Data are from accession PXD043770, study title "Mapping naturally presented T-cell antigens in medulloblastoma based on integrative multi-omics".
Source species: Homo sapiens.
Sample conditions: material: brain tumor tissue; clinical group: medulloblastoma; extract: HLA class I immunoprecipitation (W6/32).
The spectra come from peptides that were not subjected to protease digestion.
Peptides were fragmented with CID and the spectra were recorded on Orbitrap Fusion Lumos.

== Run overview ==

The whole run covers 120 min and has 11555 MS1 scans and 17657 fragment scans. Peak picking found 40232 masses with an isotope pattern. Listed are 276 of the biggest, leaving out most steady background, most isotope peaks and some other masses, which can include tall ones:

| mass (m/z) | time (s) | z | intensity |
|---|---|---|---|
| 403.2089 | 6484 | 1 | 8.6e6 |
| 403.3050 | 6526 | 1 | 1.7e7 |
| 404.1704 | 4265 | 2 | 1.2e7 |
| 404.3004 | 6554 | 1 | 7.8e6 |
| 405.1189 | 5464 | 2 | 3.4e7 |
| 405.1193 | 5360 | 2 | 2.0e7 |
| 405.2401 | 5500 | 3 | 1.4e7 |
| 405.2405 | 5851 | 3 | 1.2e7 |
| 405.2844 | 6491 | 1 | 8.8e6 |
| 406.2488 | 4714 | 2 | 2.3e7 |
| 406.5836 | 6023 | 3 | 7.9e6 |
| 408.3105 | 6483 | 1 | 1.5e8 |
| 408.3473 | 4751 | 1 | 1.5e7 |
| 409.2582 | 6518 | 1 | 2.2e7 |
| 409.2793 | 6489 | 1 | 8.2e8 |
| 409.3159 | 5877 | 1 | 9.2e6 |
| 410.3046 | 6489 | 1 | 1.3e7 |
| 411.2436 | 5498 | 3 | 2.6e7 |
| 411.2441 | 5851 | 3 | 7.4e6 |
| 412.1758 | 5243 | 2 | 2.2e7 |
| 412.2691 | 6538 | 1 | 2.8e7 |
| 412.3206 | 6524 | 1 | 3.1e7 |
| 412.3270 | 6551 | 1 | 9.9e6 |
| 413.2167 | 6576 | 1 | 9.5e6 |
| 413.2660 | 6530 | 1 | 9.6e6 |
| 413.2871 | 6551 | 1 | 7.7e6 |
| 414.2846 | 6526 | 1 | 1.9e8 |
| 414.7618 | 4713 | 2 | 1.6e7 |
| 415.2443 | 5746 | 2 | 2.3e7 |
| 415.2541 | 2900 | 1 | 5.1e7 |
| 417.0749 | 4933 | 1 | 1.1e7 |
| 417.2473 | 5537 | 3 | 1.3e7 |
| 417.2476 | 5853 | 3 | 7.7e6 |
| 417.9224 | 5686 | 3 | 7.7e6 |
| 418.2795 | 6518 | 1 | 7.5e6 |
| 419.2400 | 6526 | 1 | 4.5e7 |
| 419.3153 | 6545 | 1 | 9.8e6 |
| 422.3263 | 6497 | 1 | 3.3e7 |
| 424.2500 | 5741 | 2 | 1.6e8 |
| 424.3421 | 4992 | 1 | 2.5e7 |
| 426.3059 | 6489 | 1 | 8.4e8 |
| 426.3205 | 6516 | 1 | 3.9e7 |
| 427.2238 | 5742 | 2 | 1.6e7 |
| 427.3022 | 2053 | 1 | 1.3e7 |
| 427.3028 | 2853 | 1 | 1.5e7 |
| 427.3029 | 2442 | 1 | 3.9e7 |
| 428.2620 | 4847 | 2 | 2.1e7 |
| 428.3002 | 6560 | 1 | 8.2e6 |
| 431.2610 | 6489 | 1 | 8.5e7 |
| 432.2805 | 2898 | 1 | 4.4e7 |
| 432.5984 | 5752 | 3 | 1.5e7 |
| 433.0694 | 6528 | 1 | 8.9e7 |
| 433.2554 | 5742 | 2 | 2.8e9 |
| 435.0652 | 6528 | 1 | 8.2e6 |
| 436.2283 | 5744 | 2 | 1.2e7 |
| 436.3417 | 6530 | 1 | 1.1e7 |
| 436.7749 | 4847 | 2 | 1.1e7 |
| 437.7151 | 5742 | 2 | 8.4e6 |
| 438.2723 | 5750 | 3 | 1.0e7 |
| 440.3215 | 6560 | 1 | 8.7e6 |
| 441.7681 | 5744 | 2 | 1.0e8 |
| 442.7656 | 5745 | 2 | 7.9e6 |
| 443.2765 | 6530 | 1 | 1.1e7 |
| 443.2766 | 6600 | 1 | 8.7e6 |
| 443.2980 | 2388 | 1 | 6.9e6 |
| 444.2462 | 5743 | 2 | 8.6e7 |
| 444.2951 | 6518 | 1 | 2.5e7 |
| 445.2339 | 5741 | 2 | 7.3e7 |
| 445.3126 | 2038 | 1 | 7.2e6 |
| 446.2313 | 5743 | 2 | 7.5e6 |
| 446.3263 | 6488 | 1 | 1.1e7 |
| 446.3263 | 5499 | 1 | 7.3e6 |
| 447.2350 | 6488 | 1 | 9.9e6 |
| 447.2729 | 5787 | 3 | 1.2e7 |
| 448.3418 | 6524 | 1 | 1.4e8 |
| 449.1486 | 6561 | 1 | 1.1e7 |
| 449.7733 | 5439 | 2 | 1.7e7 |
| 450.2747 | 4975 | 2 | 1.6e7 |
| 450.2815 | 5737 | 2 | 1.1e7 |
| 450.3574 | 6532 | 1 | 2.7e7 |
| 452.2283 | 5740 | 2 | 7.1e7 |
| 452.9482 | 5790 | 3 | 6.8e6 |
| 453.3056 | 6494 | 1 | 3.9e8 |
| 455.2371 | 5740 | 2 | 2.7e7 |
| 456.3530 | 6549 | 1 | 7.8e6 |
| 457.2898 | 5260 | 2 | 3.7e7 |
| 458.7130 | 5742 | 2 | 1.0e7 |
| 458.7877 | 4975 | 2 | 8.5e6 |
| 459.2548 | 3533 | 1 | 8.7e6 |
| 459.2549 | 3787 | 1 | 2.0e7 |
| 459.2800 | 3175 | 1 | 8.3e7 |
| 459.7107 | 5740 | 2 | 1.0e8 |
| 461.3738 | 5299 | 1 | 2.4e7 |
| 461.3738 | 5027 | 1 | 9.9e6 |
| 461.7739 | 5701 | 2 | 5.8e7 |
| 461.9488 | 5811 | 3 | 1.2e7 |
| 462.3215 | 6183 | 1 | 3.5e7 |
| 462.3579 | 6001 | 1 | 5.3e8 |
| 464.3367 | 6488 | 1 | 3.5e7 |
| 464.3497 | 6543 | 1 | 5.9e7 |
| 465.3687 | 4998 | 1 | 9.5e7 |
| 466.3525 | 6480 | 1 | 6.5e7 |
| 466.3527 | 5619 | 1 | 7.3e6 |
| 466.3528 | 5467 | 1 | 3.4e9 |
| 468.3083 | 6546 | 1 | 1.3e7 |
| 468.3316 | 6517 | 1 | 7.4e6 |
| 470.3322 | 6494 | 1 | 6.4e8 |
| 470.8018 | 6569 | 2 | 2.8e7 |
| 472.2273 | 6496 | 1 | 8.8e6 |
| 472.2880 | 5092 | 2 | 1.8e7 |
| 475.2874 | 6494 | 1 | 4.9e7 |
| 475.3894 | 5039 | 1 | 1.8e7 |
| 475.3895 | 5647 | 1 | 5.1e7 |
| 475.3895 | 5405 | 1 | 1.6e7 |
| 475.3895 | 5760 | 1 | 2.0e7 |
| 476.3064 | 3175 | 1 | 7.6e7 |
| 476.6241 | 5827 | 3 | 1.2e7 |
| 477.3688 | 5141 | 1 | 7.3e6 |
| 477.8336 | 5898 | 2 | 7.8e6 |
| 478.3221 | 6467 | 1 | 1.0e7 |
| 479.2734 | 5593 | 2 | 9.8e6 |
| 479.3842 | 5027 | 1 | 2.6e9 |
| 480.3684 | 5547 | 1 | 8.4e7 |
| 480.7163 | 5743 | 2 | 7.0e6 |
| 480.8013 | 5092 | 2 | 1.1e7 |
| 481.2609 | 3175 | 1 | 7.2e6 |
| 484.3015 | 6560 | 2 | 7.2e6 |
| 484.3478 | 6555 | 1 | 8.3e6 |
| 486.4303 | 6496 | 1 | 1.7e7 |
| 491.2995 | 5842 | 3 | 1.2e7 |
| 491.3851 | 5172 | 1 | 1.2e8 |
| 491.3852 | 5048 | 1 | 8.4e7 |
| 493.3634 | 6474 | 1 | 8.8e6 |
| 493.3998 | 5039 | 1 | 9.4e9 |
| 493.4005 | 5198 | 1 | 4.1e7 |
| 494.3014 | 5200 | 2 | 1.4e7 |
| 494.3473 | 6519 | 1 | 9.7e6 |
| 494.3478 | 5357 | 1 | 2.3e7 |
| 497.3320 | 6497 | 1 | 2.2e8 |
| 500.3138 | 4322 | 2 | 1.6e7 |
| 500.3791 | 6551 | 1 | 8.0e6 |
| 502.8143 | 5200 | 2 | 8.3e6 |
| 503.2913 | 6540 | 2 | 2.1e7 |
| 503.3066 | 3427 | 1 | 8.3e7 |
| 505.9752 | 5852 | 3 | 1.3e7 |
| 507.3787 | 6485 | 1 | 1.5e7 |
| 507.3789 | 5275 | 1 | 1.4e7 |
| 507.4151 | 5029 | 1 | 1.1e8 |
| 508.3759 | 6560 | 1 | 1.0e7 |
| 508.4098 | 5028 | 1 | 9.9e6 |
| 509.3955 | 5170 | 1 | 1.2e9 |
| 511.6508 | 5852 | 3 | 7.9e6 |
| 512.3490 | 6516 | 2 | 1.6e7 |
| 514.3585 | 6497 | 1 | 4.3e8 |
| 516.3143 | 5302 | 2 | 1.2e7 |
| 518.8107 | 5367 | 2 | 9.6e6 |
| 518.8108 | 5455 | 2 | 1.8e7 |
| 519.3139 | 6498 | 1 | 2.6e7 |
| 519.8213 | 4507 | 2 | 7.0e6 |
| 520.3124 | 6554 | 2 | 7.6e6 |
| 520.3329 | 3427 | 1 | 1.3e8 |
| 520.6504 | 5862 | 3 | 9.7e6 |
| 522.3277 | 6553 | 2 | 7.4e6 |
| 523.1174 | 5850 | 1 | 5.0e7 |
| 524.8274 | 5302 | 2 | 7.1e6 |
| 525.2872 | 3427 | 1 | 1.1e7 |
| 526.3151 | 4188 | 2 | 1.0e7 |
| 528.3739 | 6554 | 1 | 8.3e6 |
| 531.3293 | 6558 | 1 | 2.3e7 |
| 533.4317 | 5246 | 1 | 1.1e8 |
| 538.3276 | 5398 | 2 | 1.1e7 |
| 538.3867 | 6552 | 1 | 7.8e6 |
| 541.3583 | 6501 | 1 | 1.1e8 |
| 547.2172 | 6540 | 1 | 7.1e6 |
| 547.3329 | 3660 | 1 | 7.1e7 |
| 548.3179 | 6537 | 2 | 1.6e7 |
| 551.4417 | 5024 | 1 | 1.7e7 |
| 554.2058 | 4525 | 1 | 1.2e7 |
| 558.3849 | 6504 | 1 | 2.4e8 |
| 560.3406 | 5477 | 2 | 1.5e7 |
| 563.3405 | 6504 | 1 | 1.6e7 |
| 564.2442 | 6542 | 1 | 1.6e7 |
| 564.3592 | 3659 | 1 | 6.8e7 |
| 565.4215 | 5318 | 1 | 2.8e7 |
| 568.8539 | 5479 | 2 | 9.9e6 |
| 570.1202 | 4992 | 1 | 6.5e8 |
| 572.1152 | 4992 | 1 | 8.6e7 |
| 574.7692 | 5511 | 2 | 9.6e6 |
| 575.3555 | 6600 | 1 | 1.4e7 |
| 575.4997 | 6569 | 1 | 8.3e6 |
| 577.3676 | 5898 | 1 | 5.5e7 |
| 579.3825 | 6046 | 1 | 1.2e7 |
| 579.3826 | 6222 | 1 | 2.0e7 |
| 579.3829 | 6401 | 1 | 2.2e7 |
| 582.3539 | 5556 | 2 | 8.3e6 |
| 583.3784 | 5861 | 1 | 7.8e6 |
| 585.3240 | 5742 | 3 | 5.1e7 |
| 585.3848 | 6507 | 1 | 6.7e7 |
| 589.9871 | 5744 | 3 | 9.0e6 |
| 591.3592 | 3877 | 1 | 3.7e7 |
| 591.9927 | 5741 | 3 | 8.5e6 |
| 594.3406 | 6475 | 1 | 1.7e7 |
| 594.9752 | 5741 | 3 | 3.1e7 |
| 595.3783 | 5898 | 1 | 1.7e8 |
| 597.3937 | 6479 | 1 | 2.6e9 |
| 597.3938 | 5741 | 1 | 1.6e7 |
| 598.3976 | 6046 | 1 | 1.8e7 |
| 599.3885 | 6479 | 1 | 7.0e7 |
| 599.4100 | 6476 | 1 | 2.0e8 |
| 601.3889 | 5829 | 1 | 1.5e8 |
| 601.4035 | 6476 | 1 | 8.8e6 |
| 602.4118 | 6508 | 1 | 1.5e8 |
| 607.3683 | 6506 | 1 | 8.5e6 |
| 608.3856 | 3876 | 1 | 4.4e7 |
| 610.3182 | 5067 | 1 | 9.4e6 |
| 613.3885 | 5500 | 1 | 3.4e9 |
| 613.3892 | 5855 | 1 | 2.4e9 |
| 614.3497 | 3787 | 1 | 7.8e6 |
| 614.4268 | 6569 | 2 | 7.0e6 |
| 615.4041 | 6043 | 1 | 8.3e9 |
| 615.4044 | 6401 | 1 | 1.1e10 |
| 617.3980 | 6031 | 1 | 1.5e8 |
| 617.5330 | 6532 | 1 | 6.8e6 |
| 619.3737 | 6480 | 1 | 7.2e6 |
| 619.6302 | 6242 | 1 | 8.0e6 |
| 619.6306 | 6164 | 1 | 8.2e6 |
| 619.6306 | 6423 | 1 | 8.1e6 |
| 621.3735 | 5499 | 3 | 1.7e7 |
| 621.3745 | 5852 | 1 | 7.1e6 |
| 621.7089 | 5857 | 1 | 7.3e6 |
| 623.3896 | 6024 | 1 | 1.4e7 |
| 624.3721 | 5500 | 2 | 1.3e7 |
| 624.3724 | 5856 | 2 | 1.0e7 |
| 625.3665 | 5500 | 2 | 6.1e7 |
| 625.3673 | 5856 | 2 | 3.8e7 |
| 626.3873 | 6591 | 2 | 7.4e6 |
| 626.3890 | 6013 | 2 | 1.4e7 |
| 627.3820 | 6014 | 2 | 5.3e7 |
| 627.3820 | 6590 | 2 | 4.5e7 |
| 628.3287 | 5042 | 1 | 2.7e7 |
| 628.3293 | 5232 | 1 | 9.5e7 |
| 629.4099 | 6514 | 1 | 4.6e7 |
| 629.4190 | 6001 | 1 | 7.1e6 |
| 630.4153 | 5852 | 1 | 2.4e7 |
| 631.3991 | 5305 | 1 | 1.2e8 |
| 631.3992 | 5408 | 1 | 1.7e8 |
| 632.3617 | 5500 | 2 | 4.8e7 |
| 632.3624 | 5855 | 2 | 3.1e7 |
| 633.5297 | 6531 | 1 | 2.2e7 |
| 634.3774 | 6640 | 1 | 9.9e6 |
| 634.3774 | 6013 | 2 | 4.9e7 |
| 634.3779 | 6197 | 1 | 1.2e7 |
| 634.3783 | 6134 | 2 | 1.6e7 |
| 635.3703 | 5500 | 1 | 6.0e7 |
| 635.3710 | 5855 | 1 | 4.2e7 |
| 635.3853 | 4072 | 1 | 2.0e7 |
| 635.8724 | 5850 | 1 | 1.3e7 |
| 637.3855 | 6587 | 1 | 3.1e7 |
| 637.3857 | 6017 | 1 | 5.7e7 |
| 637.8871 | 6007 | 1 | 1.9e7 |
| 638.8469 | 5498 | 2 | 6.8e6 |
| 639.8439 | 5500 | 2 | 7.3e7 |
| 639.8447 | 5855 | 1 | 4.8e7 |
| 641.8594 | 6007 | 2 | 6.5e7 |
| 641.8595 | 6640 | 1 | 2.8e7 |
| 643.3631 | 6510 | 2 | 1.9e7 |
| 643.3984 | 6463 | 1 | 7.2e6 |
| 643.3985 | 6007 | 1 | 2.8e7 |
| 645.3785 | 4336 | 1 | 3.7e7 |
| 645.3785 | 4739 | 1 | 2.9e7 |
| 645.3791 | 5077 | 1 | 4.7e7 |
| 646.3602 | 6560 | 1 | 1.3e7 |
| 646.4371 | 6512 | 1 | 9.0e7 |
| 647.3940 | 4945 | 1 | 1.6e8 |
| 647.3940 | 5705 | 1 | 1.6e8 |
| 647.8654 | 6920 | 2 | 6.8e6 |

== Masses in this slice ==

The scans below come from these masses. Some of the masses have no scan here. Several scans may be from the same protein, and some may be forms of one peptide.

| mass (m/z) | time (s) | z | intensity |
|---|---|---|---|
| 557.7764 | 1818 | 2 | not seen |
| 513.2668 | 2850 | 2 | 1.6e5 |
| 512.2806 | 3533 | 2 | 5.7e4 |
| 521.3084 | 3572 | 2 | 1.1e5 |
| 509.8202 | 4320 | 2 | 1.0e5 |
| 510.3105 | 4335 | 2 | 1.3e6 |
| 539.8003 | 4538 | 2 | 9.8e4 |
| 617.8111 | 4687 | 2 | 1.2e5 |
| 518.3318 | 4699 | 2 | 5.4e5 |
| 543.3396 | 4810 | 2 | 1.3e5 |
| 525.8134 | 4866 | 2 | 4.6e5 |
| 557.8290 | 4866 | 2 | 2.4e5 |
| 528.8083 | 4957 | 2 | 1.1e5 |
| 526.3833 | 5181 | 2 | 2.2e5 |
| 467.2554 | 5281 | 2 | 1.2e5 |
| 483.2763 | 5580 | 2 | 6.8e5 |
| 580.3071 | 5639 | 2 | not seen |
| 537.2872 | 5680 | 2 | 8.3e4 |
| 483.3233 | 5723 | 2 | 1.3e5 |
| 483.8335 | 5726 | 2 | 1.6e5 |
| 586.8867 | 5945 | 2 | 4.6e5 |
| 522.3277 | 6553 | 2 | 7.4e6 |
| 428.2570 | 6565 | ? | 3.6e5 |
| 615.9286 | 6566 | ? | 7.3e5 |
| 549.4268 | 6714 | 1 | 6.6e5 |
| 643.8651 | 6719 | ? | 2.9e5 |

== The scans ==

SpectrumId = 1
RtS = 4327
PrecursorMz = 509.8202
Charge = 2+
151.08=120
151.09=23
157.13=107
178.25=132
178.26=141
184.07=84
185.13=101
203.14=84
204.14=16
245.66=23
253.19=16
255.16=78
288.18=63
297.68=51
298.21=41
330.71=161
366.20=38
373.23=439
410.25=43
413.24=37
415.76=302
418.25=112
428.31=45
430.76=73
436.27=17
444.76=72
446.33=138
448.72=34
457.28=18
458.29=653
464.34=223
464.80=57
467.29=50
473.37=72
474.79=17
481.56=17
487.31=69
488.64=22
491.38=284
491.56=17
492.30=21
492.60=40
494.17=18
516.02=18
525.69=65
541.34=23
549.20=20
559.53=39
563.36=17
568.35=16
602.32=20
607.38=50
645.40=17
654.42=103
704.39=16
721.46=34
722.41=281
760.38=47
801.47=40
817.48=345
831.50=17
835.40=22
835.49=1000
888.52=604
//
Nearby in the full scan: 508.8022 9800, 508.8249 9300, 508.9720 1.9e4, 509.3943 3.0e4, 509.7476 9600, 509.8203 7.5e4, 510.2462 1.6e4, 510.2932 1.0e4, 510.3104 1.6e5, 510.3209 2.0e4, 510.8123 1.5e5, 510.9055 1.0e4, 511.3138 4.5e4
Peptide call: ALLDKLYAL-(-0.98) (0.99)
Peak identities:
888.52: b8
817.48: b7
157.13: a2
654.42: b6
185.13: b2
444.76: b8(2+)
298.21: b3
413.24: b4
541.34: b5
704.39: y6-NH3

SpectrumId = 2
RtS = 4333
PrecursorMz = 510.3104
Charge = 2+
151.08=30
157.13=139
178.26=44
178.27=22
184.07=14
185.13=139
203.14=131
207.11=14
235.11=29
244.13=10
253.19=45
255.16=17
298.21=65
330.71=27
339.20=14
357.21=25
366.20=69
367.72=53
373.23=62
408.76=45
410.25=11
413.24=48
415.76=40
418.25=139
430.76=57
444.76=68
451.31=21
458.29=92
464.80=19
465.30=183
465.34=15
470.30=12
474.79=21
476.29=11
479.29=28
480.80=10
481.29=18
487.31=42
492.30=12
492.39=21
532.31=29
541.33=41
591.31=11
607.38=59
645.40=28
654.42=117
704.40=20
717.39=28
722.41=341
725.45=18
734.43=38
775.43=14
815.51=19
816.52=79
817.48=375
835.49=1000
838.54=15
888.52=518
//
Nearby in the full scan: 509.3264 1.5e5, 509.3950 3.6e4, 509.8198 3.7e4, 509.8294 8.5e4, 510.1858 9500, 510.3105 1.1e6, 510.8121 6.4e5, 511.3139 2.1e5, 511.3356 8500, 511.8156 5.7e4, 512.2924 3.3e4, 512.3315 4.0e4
Compared with scan 1, this peptide measures about 0.98 Da heavier. Recurring here: scan 1's b2, b3, b4, b5, b6, b7, b8 and b8(2+).
Peptide call: ALLDKLYAL (0.99)
Peak identities:
835.49: y7
888.52: b8
817.48: b7
722.41: y6
185.13: b2
418.25: y7(2+)
157.13: a2
203.14: y2
654.42: b6
366.20: y3
444.76: b8(2+)
298.21: b3
607.38: y5
413.24: b4
541.33: b5
235.11: YA internal
479.29: y4
357.21: LDK internal
474.79: y8(2+)
704.40: y6-H2O
207.11: YA-CO internal
470.30: LLDK internal
476.29: KLYA internal
244.13: DK internal

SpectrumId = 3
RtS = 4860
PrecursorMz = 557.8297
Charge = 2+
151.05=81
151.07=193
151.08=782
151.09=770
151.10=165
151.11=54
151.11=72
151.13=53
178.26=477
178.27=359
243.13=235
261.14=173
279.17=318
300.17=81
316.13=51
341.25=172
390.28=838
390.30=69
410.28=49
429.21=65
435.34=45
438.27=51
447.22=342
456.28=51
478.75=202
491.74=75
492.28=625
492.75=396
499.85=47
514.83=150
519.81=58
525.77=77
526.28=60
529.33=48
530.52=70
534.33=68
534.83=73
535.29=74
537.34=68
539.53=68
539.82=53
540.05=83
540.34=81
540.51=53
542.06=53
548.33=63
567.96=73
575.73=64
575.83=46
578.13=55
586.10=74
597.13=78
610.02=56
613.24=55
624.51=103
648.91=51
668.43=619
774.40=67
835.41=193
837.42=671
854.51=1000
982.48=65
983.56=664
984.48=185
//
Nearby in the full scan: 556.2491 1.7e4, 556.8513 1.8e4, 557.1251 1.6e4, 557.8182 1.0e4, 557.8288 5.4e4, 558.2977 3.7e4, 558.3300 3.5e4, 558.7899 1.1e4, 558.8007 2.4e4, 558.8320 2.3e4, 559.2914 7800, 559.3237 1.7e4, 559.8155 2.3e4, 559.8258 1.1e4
Peptide call: KVLDVLWEL (0.99)
Peak identities:
854.51: b7
983.56: b8
492.28: b8(2+)
668.43: b6
447.22: y3
243.13: y2-H2O
261.14: y2
341.25: b3
537.34: b5-H2O
774.40: y6
429.21: y3-H2O
438.27: b4-H2O
456.28: b4

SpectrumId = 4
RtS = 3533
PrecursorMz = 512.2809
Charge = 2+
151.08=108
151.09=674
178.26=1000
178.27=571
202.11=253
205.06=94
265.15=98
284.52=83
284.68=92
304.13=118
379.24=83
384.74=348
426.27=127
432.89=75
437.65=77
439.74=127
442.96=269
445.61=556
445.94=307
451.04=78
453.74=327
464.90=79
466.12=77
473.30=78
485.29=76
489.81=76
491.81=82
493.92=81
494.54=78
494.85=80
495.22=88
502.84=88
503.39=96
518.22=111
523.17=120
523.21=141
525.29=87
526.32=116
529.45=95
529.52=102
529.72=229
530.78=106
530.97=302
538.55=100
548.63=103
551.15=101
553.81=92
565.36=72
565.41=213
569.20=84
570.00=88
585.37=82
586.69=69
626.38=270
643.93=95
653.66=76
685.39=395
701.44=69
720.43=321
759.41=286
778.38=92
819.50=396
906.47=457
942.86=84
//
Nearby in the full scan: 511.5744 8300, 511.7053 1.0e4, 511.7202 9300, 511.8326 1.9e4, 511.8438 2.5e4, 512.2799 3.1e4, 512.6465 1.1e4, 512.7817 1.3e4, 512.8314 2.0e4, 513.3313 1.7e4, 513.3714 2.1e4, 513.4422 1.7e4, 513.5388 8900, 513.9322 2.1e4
Peptide call: GM(+15.99)VDVKIFV (0.99)
Peak identities:
906.47: b8
819.50: y7
453.74: b8(2+)
720.43: y6
759.41: b7
304.13: b3
518.22: b5
265.15: y2
205.06: b2

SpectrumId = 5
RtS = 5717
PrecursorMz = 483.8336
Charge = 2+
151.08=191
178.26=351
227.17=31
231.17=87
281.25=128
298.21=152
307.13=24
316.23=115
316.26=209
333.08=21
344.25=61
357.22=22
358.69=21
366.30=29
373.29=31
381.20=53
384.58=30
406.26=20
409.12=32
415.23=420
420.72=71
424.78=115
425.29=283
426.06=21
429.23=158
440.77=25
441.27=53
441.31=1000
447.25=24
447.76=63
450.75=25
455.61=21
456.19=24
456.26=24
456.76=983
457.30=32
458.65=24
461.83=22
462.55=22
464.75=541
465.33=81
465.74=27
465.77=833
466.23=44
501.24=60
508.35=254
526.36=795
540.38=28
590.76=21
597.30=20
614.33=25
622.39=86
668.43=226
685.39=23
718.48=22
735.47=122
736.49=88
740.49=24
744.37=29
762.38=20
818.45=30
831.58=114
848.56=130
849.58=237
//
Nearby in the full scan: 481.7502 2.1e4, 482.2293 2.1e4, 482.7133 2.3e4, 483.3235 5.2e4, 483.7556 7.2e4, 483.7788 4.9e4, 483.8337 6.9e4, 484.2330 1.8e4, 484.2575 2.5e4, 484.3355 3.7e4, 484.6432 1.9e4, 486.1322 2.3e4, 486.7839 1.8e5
Peptide call: ILLSVPLLV (0.99)
Peak identities:
441.31: y4
526.36: b5
508.35: b5-H2O
849.58: b8
831.58: b8-H2O
736.49: b7
231.17: y2
344.25: y3
227.17: b2
540.38: y5
740.49: y7
718.48: b7-H2O
Likely co-fragmented peptide: ALLPLNILV [z=2] - b3 298.21, b6 622.39, y6 668.43, b7 735.47, b8 848.56

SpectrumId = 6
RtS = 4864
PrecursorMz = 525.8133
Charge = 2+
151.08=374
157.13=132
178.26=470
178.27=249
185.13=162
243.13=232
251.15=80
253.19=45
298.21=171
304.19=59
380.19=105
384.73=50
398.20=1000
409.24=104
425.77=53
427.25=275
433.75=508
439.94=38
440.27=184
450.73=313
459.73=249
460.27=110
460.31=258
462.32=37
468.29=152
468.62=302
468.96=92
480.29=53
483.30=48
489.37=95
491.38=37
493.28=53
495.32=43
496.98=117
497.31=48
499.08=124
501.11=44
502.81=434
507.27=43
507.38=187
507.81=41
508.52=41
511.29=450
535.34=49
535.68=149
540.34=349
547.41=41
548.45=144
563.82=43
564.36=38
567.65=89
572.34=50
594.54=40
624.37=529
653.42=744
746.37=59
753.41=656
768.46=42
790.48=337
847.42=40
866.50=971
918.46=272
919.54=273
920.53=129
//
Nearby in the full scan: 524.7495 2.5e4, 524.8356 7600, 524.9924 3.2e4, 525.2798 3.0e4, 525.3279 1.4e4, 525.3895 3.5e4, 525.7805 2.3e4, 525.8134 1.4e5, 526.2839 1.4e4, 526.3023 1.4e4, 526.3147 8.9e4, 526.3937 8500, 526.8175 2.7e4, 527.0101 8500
Peptide call: ALLELLHEL (0.99)
Peak identities:
398.20: y3
866.50: y7
653.42: b6
753.41: y6
624.37: y5
433.75: y7(2+)
511.29: y4
540.34: b5
790.48: b7
427.25: b4
243.13: y2-H2O
298.21: b3
185.13: b2
157.13: a2
460.27: b8(2+)
380.19: y3-H2O
409.24: b4-H2O
251.15: LH internal
493.28: y4-H2O

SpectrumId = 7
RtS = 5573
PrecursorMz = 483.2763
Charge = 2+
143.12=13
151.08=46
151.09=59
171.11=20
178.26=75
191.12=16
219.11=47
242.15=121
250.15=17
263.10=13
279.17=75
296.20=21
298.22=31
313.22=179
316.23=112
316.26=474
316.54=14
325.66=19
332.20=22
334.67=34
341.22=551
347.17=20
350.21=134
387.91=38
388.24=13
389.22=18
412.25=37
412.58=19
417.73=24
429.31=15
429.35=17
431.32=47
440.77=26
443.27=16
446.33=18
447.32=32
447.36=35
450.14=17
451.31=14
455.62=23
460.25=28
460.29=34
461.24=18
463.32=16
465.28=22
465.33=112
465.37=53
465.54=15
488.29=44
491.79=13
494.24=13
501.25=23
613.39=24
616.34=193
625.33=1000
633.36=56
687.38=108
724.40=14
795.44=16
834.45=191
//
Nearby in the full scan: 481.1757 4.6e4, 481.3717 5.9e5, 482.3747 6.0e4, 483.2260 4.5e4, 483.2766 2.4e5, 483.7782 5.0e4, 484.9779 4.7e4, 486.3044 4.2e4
Peptide call: GLAVFQAFL (0.99)
Peak identities:
625.33: y5
341.22: b4
616.34: b6
834.45: b8
313.22: a4
350.21: y3
242.15: b3
687.38: b7
279.17: y2
219.11: AF internal
488.29: b5
460.29: a5
460.25: y4-H2O
332.20: y3-H2O
347.17: FQA internal
171.11: b2
461.24: y4-NH3
191.12: AF-CO internal
795.44: y7
724.40: y6
143.12: a2
494.24: FQAF internal

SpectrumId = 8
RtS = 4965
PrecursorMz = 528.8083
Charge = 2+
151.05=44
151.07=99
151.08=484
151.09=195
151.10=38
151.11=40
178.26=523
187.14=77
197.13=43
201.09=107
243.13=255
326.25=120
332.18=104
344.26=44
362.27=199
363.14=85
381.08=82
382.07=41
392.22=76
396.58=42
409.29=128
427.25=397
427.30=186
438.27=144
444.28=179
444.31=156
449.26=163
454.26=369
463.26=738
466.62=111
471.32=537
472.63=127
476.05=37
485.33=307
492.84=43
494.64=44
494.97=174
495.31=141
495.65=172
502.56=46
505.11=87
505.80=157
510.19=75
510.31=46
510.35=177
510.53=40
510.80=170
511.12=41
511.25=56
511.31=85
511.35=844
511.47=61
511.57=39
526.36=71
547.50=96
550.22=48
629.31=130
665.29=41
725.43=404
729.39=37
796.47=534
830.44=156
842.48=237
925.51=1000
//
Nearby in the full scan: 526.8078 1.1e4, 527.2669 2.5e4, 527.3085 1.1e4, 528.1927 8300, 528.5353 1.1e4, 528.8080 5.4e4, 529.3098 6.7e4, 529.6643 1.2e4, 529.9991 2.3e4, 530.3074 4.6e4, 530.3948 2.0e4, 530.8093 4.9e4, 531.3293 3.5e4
Peptide call: TLLHFLAEL (0.99)
Peak identities:
925.51: b8
463.26: b8(2+)
796.47: b7
725.43: b6
454.26: b8-H2O(2+)
243.13: y2-H2O
842.48: y7
332.18: y3
187.14: a2
197.13: b2-H2O
729.39: y6

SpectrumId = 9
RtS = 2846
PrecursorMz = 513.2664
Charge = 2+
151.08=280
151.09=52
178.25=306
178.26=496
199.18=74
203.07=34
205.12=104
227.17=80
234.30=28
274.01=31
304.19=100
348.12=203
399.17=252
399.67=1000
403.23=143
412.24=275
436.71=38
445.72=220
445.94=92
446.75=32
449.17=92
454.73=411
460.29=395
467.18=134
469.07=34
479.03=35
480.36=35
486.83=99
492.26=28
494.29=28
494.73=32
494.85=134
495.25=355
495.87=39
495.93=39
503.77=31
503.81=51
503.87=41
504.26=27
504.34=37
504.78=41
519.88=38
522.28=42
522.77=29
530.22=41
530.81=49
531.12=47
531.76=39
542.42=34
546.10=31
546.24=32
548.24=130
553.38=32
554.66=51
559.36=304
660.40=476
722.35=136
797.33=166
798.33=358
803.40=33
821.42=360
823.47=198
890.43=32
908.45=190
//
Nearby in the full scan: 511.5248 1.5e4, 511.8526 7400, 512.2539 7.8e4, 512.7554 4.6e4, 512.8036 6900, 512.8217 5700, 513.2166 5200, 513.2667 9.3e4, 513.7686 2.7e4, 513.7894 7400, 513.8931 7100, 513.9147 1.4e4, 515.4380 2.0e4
Peptide call: DSYTVRVSV (0.99)
Peak identities:
660.40: y6
454.73: b8(2+)
460.29: y4
821.42: b7
559.36: y5
412.24: y7(2+)
445.72: b8-H2O(2+)
348.12: b3-H2O
823.47: y7
908.45: b8
403.23: y7-H2O(2+)
722.35: b6
467.18: b4
548.24: b5-H2O
205.12: y2
304.19: y3
449.17: b4-H2O
203.07: b2
803.40: b7-H2O
890.43: b8-H2O
446.75: y8-H2O(2+)
504.26: parent-H2O(2+)

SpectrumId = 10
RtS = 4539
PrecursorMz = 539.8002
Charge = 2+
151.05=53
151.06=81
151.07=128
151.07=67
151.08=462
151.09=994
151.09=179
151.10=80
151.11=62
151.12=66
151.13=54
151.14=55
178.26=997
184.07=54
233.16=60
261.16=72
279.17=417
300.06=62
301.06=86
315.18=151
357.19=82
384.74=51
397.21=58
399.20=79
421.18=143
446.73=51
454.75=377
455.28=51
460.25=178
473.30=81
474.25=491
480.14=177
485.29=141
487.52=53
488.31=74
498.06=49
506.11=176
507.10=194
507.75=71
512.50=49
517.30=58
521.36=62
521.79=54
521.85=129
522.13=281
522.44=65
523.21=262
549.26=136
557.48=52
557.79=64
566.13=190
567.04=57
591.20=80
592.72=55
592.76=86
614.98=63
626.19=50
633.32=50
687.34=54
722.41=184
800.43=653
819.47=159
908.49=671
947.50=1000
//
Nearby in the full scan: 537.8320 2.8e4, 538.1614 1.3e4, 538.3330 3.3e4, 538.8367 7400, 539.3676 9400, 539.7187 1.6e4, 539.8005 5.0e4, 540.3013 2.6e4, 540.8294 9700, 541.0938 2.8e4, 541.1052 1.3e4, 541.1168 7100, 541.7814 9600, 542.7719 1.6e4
Peptide call: GLWKDSLFL (0.99)
Peak identities:
947.50: b8
908.49: y7
800.43: b7
474.25: b8(2+)
279.17: y2
454.75: y7(2+)
722.41: y6
485.29: b4
357.19: b3
261.16: y2-H2O
687.34: b6

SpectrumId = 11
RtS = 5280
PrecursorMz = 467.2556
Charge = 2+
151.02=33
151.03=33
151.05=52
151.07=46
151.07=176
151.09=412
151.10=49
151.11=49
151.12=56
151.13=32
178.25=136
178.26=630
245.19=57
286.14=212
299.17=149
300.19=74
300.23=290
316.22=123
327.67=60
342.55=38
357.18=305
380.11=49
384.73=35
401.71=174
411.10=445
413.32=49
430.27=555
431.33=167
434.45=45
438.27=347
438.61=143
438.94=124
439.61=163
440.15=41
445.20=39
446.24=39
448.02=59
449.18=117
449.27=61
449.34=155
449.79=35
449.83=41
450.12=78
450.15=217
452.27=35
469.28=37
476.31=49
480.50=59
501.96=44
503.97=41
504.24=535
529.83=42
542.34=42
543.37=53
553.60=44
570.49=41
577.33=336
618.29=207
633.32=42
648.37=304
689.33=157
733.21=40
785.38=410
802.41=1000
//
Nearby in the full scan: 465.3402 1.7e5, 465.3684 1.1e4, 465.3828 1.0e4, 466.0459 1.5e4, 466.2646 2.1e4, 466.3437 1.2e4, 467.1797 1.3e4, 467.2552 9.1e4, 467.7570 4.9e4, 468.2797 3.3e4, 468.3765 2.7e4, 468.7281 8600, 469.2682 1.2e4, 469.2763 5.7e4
Peptide call: DGLAFNALI (0.99)
Peak identities:
802.41: b8
430.27: y4
504.24: b5
785.38: b8-NH3
577.33: y5
357.18: b4
648.37: y6
286.14: b3
618.29: b6
689.33: b7
299.17: NAL internal
316.22: y3
245.19: y2
446.24: LAFN internal

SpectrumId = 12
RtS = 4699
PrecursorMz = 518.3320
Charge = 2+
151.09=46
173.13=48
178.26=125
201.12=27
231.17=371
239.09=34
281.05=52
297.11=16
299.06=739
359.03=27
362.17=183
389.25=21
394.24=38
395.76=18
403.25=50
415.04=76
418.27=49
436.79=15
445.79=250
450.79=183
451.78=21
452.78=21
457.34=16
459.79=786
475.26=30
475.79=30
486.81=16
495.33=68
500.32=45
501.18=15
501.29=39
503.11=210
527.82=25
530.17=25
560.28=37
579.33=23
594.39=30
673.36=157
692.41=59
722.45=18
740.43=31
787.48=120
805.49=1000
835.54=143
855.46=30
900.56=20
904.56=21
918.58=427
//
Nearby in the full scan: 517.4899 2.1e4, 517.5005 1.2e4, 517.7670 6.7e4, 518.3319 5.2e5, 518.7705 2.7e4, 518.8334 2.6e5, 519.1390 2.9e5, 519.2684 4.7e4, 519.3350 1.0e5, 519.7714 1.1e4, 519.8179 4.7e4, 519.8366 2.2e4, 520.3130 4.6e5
Peptide call: SILQHLLLV (0.99)
Peak identities:
805.49: b7
459.79: b8(2+)
918.58: b8
231.17: y2
450.79: b8-H2O(2+)
835.54: y7
787.48: b7-H2O
692.41: b6
403.25: b7(2+)
418.27: y7(2+)
173.13: a2
394.24: b7-H2O(2+)
594.39: y5
201.12: b2
579.33: b5
900.56: b8-H2O
722.45: y6
457.34: y4

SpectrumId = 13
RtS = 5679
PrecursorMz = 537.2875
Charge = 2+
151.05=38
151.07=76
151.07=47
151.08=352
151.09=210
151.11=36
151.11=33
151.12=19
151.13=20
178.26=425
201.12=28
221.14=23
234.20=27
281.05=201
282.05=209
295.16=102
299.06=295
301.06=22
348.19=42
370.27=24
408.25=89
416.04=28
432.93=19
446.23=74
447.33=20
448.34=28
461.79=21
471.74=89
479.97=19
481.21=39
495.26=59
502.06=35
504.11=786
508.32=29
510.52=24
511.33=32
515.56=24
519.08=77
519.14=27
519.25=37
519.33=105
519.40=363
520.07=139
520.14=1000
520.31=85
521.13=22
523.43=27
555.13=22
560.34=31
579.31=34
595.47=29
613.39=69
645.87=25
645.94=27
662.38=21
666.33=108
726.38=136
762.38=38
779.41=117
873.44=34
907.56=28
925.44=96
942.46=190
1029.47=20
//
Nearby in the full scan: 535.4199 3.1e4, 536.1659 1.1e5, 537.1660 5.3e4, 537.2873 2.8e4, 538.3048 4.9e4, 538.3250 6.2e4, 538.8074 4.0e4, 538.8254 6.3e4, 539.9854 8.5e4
Peptide call: SLFFGNLYI (0.99)
Peak identities:
942.46: b8
726.38: y6
779.41: b7
666.33: b6
295.16: y2
925.44: b8-NH3
408.25: y3
495.26: b4
348.19: b3
762.38: b7-NH3
579.31: y5
873.44: y7
201.12: b2

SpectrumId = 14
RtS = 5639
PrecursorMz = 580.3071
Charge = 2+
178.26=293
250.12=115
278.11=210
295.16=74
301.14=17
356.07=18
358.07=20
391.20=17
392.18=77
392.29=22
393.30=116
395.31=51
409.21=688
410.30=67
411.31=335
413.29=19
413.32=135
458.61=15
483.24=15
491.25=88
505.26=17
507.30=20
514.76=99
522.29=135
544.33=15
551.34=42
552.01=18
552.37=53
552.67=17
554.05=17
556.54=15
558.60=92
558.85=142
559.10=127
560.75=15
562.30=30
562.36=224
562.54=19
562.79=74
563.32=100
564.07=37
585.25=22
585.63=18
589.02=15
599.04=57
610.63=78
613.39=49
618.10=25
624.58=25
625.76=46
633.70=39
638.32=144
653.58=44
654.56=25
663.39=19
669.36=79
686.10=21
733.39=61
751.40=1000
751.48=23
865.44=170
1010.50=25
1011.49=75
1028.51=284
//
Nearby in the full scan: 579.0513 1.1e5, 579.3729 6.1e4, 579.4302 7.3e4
Peptide call: FLTEFINYI (0.99)
Peak identities:
751.40: b6
409.21: y3
1028.51: b8
278.11: NY internal
865.44: b7
638.32: b5
522.29: y4
250.12: NY-CO internal
491.25: b4
669.36: y5
392.18: y3-NH3
1011.49: b8-NH3
295.16: y2
733.39: b6-H2O
1010.50: b8-H2O
391.20: y3-H2O
505.26: y4-NH3

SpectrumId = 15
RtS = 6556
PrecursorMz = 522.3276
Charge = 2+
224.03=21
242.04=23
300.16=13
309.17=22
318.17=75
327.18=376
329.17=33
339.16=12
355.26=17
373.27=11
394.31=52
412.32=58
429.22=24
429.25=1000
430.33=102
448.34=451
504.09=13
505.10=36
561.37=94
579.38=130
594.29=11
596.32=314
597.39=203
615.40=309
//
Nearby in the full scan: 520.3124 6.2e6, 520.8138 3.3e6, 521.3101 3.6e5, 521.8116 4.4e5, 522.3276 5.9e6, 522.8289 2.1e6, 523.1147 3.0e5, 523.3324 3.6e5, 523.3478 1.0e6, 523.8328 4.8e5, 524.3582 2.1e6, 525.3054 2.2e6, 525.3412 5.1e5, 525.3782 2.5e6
Peptide call: unknown

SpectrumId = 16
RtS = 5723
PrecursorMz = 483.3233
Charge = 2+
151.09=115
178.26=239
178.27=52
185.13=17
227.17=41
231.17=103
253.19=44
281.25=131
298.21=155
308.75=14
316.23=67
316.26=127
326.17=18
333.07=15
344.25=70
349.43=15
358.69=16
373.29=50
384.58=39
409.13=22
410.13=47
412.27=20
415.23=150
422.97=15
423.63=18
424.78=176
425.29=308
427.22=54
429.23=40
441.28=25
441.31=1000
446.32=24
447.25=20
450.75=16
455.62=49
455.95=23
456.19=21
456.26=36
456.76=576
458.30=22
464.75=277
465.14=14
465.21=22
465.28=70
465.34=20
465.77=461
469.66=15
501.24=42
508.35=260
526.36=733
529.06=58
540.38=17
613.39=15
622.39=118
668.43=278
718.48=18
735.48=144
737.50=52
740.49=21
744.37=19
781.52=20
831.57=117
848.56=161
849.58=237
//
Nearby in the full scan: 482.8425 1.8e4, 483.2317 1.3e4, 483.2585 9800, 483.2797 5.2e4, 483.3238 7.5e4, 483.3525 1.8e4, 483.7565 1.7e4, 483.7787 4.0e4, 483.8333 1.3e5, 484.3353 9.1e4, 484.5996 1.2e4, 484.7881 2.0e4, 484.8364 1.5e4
Peptide call: ALLPLNILV (0.99)
Peak identities:
668.43: y6
508.35: b5
848.56: b8
298.21: b3
735.48: b7
622.39: b6
231.17: y2
344.25: y3
458.30: y4
781.52: y7
185.13: b2
Likely co-fragmented peptide: ILLSVPLLV [z=2] - b2 227.17, y4 441.31, b5 526.36, y5 540.38, y7 740.49, b8 849.58

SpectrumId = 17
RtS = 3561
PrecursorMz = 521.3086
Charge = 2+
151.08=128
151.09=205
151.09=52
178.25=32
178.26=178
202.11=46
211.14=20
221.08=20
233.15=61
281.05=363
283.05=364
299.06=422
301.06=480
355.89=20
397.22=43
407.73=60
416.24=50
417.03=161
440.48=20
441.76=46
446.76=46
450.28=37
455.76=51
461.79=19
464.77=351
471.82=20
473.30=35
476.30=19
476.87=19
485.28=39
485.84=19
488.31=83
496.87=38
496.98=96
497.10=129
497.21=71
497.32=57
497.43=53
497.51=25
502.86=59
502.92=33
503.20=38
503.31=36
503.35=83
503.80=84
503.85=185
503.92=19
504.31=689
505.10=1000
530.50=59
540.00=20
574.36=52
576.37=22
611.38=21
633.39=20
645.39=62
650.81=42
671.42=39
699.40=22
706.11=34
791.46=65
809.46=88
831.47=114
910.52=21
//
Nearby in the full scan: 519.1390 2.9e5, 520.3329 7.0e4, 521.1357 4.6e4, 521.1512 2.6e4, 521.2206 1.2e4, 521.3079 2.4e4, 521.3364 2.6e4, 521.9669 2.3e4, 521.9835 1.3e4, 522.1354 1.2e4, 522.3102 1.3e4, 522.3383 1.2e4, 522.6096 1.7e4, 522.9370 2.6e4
Peptide call: LPWANKVTI (0.99)
Peak identities:
464.77: y8(2+)
831.47: y7
809.46: b7
791.46: b7-H2O
645.39: y6
233.15: y2
407.73: y7-NH3(2+)
574.36: y5
455.76: b8(2+)
416.24: y7(2+)
446.76: b8-H2O(2+)
397.22: b3
910.52: b8
211.14: b2

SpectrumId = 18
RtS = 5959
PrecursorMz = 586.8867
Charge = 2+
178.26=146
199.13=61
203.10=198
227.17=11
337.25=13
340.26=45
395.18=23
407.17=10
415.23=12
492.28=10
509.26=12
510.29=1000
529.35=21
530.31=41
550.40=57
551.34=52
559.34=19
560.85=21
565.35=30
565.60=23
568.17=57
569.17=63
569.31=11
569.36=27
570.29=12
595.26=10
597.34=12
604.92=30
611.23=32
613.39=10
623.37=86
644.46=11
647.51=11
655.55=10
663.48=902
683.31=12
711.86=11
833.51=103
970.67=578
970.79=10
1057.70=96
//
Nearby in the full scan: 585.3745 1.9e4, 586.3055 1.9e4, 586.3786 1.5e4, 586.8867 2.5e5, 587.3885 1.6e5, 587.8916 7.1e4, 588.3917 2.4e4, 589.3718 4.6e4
Peptide call: LLLPLLPPLSP (0.99)
Peak identities:
510.29: y5
663.48: b6
970.67: b9
203.10: y2
833.51: y8
1057.70: b10
623.37: y6
550.40: b5
340.26: b3
227.17: b2
492.28: y5-H2O

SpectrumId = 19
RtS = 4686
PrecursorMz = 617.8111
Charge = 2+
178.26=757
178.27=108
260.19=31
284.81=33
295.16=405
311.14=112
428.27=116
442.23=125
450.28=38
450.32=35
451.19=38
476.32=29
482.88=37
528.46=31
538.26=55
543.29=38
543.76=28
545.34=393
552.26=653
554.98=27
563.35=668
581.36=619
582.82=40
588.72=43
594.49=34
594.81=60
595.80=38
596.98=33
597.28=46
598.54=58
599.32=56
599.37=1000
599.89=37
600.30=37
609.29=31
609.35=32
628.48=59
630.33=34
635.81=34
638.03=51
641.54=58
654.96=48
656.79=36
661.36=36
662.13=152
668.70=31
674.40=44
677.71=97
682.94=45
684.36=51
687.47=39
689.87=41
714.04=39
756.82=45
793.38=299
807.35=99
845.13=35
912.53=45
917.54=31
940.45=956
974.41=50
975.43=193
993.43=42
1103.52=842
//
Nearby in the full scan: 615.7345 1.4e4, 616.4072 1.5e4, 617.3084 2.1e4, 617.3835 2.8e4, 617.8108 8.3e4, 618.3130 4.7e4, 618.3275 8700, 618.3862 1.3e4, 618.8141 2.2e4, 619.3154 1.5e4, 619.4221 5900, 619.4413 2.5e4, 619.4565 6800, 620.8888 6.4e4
Peptide call: KIWDSYFYL (0.99)
Peak identities:
940.45: b7
1103.52: b8
552.26: b8(2+)
295.16: y2
793.38: b6
975.43: y7-H2O
442.23: y3
428.27: b3
311.14: YF internal
807.35: y6
993.43: y7
543.29: b4
630.33: b5

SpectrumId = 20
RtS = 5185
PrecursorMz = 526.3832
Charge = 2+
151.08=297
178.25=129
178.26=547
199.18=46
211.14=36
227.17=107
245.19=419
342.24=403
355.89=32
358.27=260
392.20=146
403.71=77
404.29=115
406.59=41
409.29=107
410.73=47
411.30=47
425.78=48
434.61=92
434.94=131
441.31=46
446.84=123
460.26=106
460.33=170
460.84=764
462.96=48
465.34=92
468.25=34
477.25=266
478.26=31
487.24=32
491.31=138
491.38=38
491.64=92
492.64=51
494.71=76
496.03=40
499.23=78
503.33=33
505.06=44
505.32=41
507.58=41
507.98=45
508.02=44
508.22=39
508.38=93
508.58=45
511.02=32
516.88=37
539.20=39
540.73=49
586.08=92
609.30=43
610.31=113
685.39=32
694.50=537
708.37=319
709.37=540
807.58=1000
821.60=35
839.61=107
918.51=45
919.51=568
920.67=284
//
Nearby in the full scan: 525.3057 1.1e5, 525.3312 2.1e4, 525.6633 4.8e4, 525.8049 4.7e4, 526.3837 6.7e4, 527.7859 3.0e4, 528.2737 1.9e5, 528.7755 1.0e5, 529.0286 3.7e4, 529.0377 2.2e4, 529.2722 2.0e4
Peptide call: VLLRVLILL (0.98)
Peak identities:
807.58: b7
460.84: b8(2+)
694.50: b6
245.19: y2
920.67: b8
358.27: y3
404.29: b7(2+)
227.17: y2-H2O
839.61: y7
Likely co-fragmented peptide: VPPEWVPII [z=2] - y3 342.24, y4 441.31, b5 609.30, b6 708.37, b8 918.51

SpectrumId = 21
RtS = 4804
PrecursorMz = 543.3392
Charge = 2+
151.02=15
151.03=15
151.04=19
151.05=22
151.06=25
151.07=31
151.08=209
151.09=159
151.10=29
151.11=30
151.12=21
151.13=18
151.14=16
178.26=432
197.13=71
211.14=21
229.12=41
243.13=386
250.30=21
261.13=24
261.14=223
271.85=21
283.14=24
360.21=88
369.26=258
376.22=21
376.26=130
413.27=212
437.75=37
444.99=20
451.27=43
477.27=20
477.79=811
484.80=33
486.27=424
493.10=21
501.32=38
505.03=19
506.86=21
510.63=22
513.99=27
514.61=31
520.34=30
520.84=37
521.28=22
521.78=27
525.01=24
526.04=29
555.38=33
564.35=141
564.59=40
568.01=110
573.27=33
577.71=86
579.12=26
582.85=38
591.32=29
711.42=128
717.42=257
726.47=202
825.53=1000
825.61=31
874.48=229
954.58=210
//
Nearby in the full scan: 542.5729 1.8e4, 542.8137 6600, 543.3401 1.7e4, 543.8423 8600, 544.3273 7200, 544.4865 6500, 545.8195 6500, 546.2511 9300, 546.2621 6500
Peptide call: RLVPFLVEL (0.98)
Peak identities:
825.53: b7
477.79: b8(2+)
243.13: y2-H2O
369.26: b3
717.42: y6
261.14: y2
413.27: b7(2+)
954.58: b8
726.47: b6
360.21: y3
197.13: VP internal
229.12: VE internal

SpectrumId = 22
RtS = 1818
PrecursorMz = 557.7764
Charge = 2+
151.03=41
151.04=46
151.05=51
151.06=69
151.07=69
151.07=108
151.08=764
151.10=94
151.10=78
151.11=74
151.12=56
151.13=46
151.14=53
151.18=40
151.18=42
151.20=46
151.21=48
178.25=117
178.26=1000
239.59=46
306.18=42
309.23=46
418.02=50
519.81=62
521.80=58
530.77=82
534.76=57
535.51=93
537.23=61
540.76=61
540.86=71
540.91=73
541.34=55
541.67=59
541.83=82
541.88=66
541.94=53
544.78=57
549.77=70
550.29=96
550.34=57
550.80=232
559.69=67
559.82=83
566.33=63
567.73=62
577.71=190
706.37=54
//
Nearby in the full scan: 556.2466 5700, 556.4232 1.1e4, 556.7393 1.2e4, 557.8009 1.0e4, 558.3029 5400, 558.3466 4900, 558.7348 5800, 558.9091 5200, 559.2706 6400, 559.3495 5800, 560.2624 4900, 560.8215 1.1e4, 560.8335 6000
Peptide call: no reliable match

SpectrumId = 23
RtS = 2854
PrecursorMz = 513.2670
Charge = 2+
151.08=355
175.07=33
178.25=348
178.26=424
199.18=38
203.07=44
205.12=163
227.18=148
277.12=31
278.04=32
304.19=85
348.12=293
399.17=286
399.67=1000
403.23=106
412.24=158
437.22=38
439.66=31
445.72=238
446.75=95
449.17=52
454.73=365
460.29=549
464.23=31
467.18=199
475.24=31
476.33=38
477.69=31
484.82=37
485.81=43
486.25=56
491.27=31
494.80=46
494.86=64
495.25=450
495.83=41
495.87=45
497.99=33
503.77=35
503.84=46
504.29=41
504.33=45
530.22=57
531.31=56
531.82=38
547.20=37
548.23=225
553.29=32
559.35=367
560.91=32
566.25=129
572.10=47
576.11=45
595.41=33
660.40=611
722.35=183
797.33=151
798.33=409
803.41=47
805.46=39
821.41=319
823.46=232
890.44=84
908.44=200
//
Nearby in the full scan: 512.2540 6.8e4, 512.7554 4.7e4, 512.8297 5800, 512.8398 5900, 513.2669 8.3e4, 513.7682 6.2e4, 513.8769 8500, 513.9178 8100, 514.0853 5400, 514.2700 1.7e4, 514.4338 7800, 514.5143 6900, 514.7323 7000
The same precursor as scan 9 and at about the same time. Shared peaks include scan 9's b8(2+), y2, y3, y4, y5, y6, y7 and y7(2+).
Peptide call: DSYTVRVSV (0.99)
Peak identities:
660.40: y6
460.29: y4
559.35: y5
454.73: b8(2+)
821.41: b7
348.12: b3-H2O
445.72: b8-H2O(2+)
823.46: y7
548.23: b5-H2O
908.44: b8
467.18: b4
722.35: b6
205.12: y2
412.24: y7(2+)
566.25: b5
403.23: y7-H2O(2+)
446.75: y8-H2O(2+)
304.19: y3
449.17: b4-H2O
803.41: b7-H2O
203.07: b2
805.46: y7-H2O
175.07: a2

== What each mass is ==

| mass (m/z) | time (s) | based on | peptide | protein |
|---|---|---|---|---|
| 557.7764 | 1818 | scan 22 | not assigned | - |
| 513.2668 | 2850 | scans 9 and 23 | DSYTVRVSV | PKHD1L1 |
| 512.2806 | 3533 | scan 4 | GM(+15.99)VDVKIFV | PKHD1L1 |
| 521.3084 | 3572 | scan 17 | LPWANKVTI | PKHD1L1 |
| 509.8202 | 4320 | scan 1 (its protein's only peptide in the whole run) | ALLDKLYAL-(-0.98) | IMP3 (rests on one peptide) |
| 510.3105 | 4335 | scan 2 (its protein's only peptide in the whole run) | ALLDKLYAL | IMP3 (rests on one peptide) |
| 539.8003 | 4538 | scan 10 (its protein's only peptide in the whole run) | GLWKDSLFL | GPR107 (rests on one peptide) |
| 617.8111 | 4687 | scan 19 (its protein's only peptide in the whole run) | KIWDSYFYL | DOCK4 (rests on one peptide) |
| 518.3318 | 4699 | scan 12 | SILQHLLLV | DIAPH1 |
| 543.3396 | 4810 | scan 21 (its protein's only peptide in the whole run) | RLVPFLVEL | PIEZO1 (rests on one peptide) |
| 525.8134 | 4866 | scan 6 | ALLELLHEL | LEMD2 |
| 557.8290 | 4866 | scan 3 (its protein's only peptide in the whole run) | KVLDVLWEL | USP24 (rests on one peptide) |
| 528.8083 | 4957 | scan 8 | TLLHFLAEL | DIAPH1 |
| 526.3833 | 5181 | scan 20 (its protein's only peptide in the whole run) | VLLRVLILL | ADAM10 (rests on one peptide) |
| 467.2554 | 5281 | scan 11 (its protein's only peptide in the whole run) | DGLAFNALI | ACTN4 (or a close relative) (rests on one peptide) |
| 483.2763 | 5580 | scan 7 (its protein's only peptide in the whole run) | GLAVFQAFL | RGS3 (rests on one peptide) |
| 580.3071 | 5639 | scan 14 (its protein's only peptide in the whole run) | FLTEFINYI | DDRGK1 (rests on one peptide) |
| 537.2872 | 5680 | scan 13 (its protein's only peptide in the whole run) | SLFFGNLYI | MFSD11 (rests on one peptide) |
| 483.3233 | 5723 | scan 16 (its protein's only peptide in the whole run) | ALLPLNILV | BEND2 (rests on one peptide) |
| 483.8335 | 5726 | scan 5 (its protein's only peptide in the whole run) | ILLSVPLLV | COPA (rests on one peptide) |
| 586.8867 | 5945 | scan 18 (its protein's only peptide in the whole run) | LLLPLLPPLSP | IGFBPL1 (rests on one peptide) |
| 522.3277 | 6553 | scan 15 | not assigned | - |
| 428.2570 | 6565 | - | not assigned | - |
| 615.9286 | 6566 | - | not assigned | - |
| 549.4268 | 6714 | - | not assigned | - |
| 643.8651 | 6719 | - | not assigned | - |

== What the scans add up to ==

- Scans 4, 9, 17 and 23: 3 peptides of Fibrocystin-L (PKHD1L1, Q86WI1). These scans cover residues 108-116, 1592-1600 and 1890-1898 of its 4243 residues.
- Scans 8 and 12: 2 peptides of Protein diaphanous homolog 1 (DIAPH1, O60610). These scans cover residues 412-420 and 1018-1026 of its 1272 residues.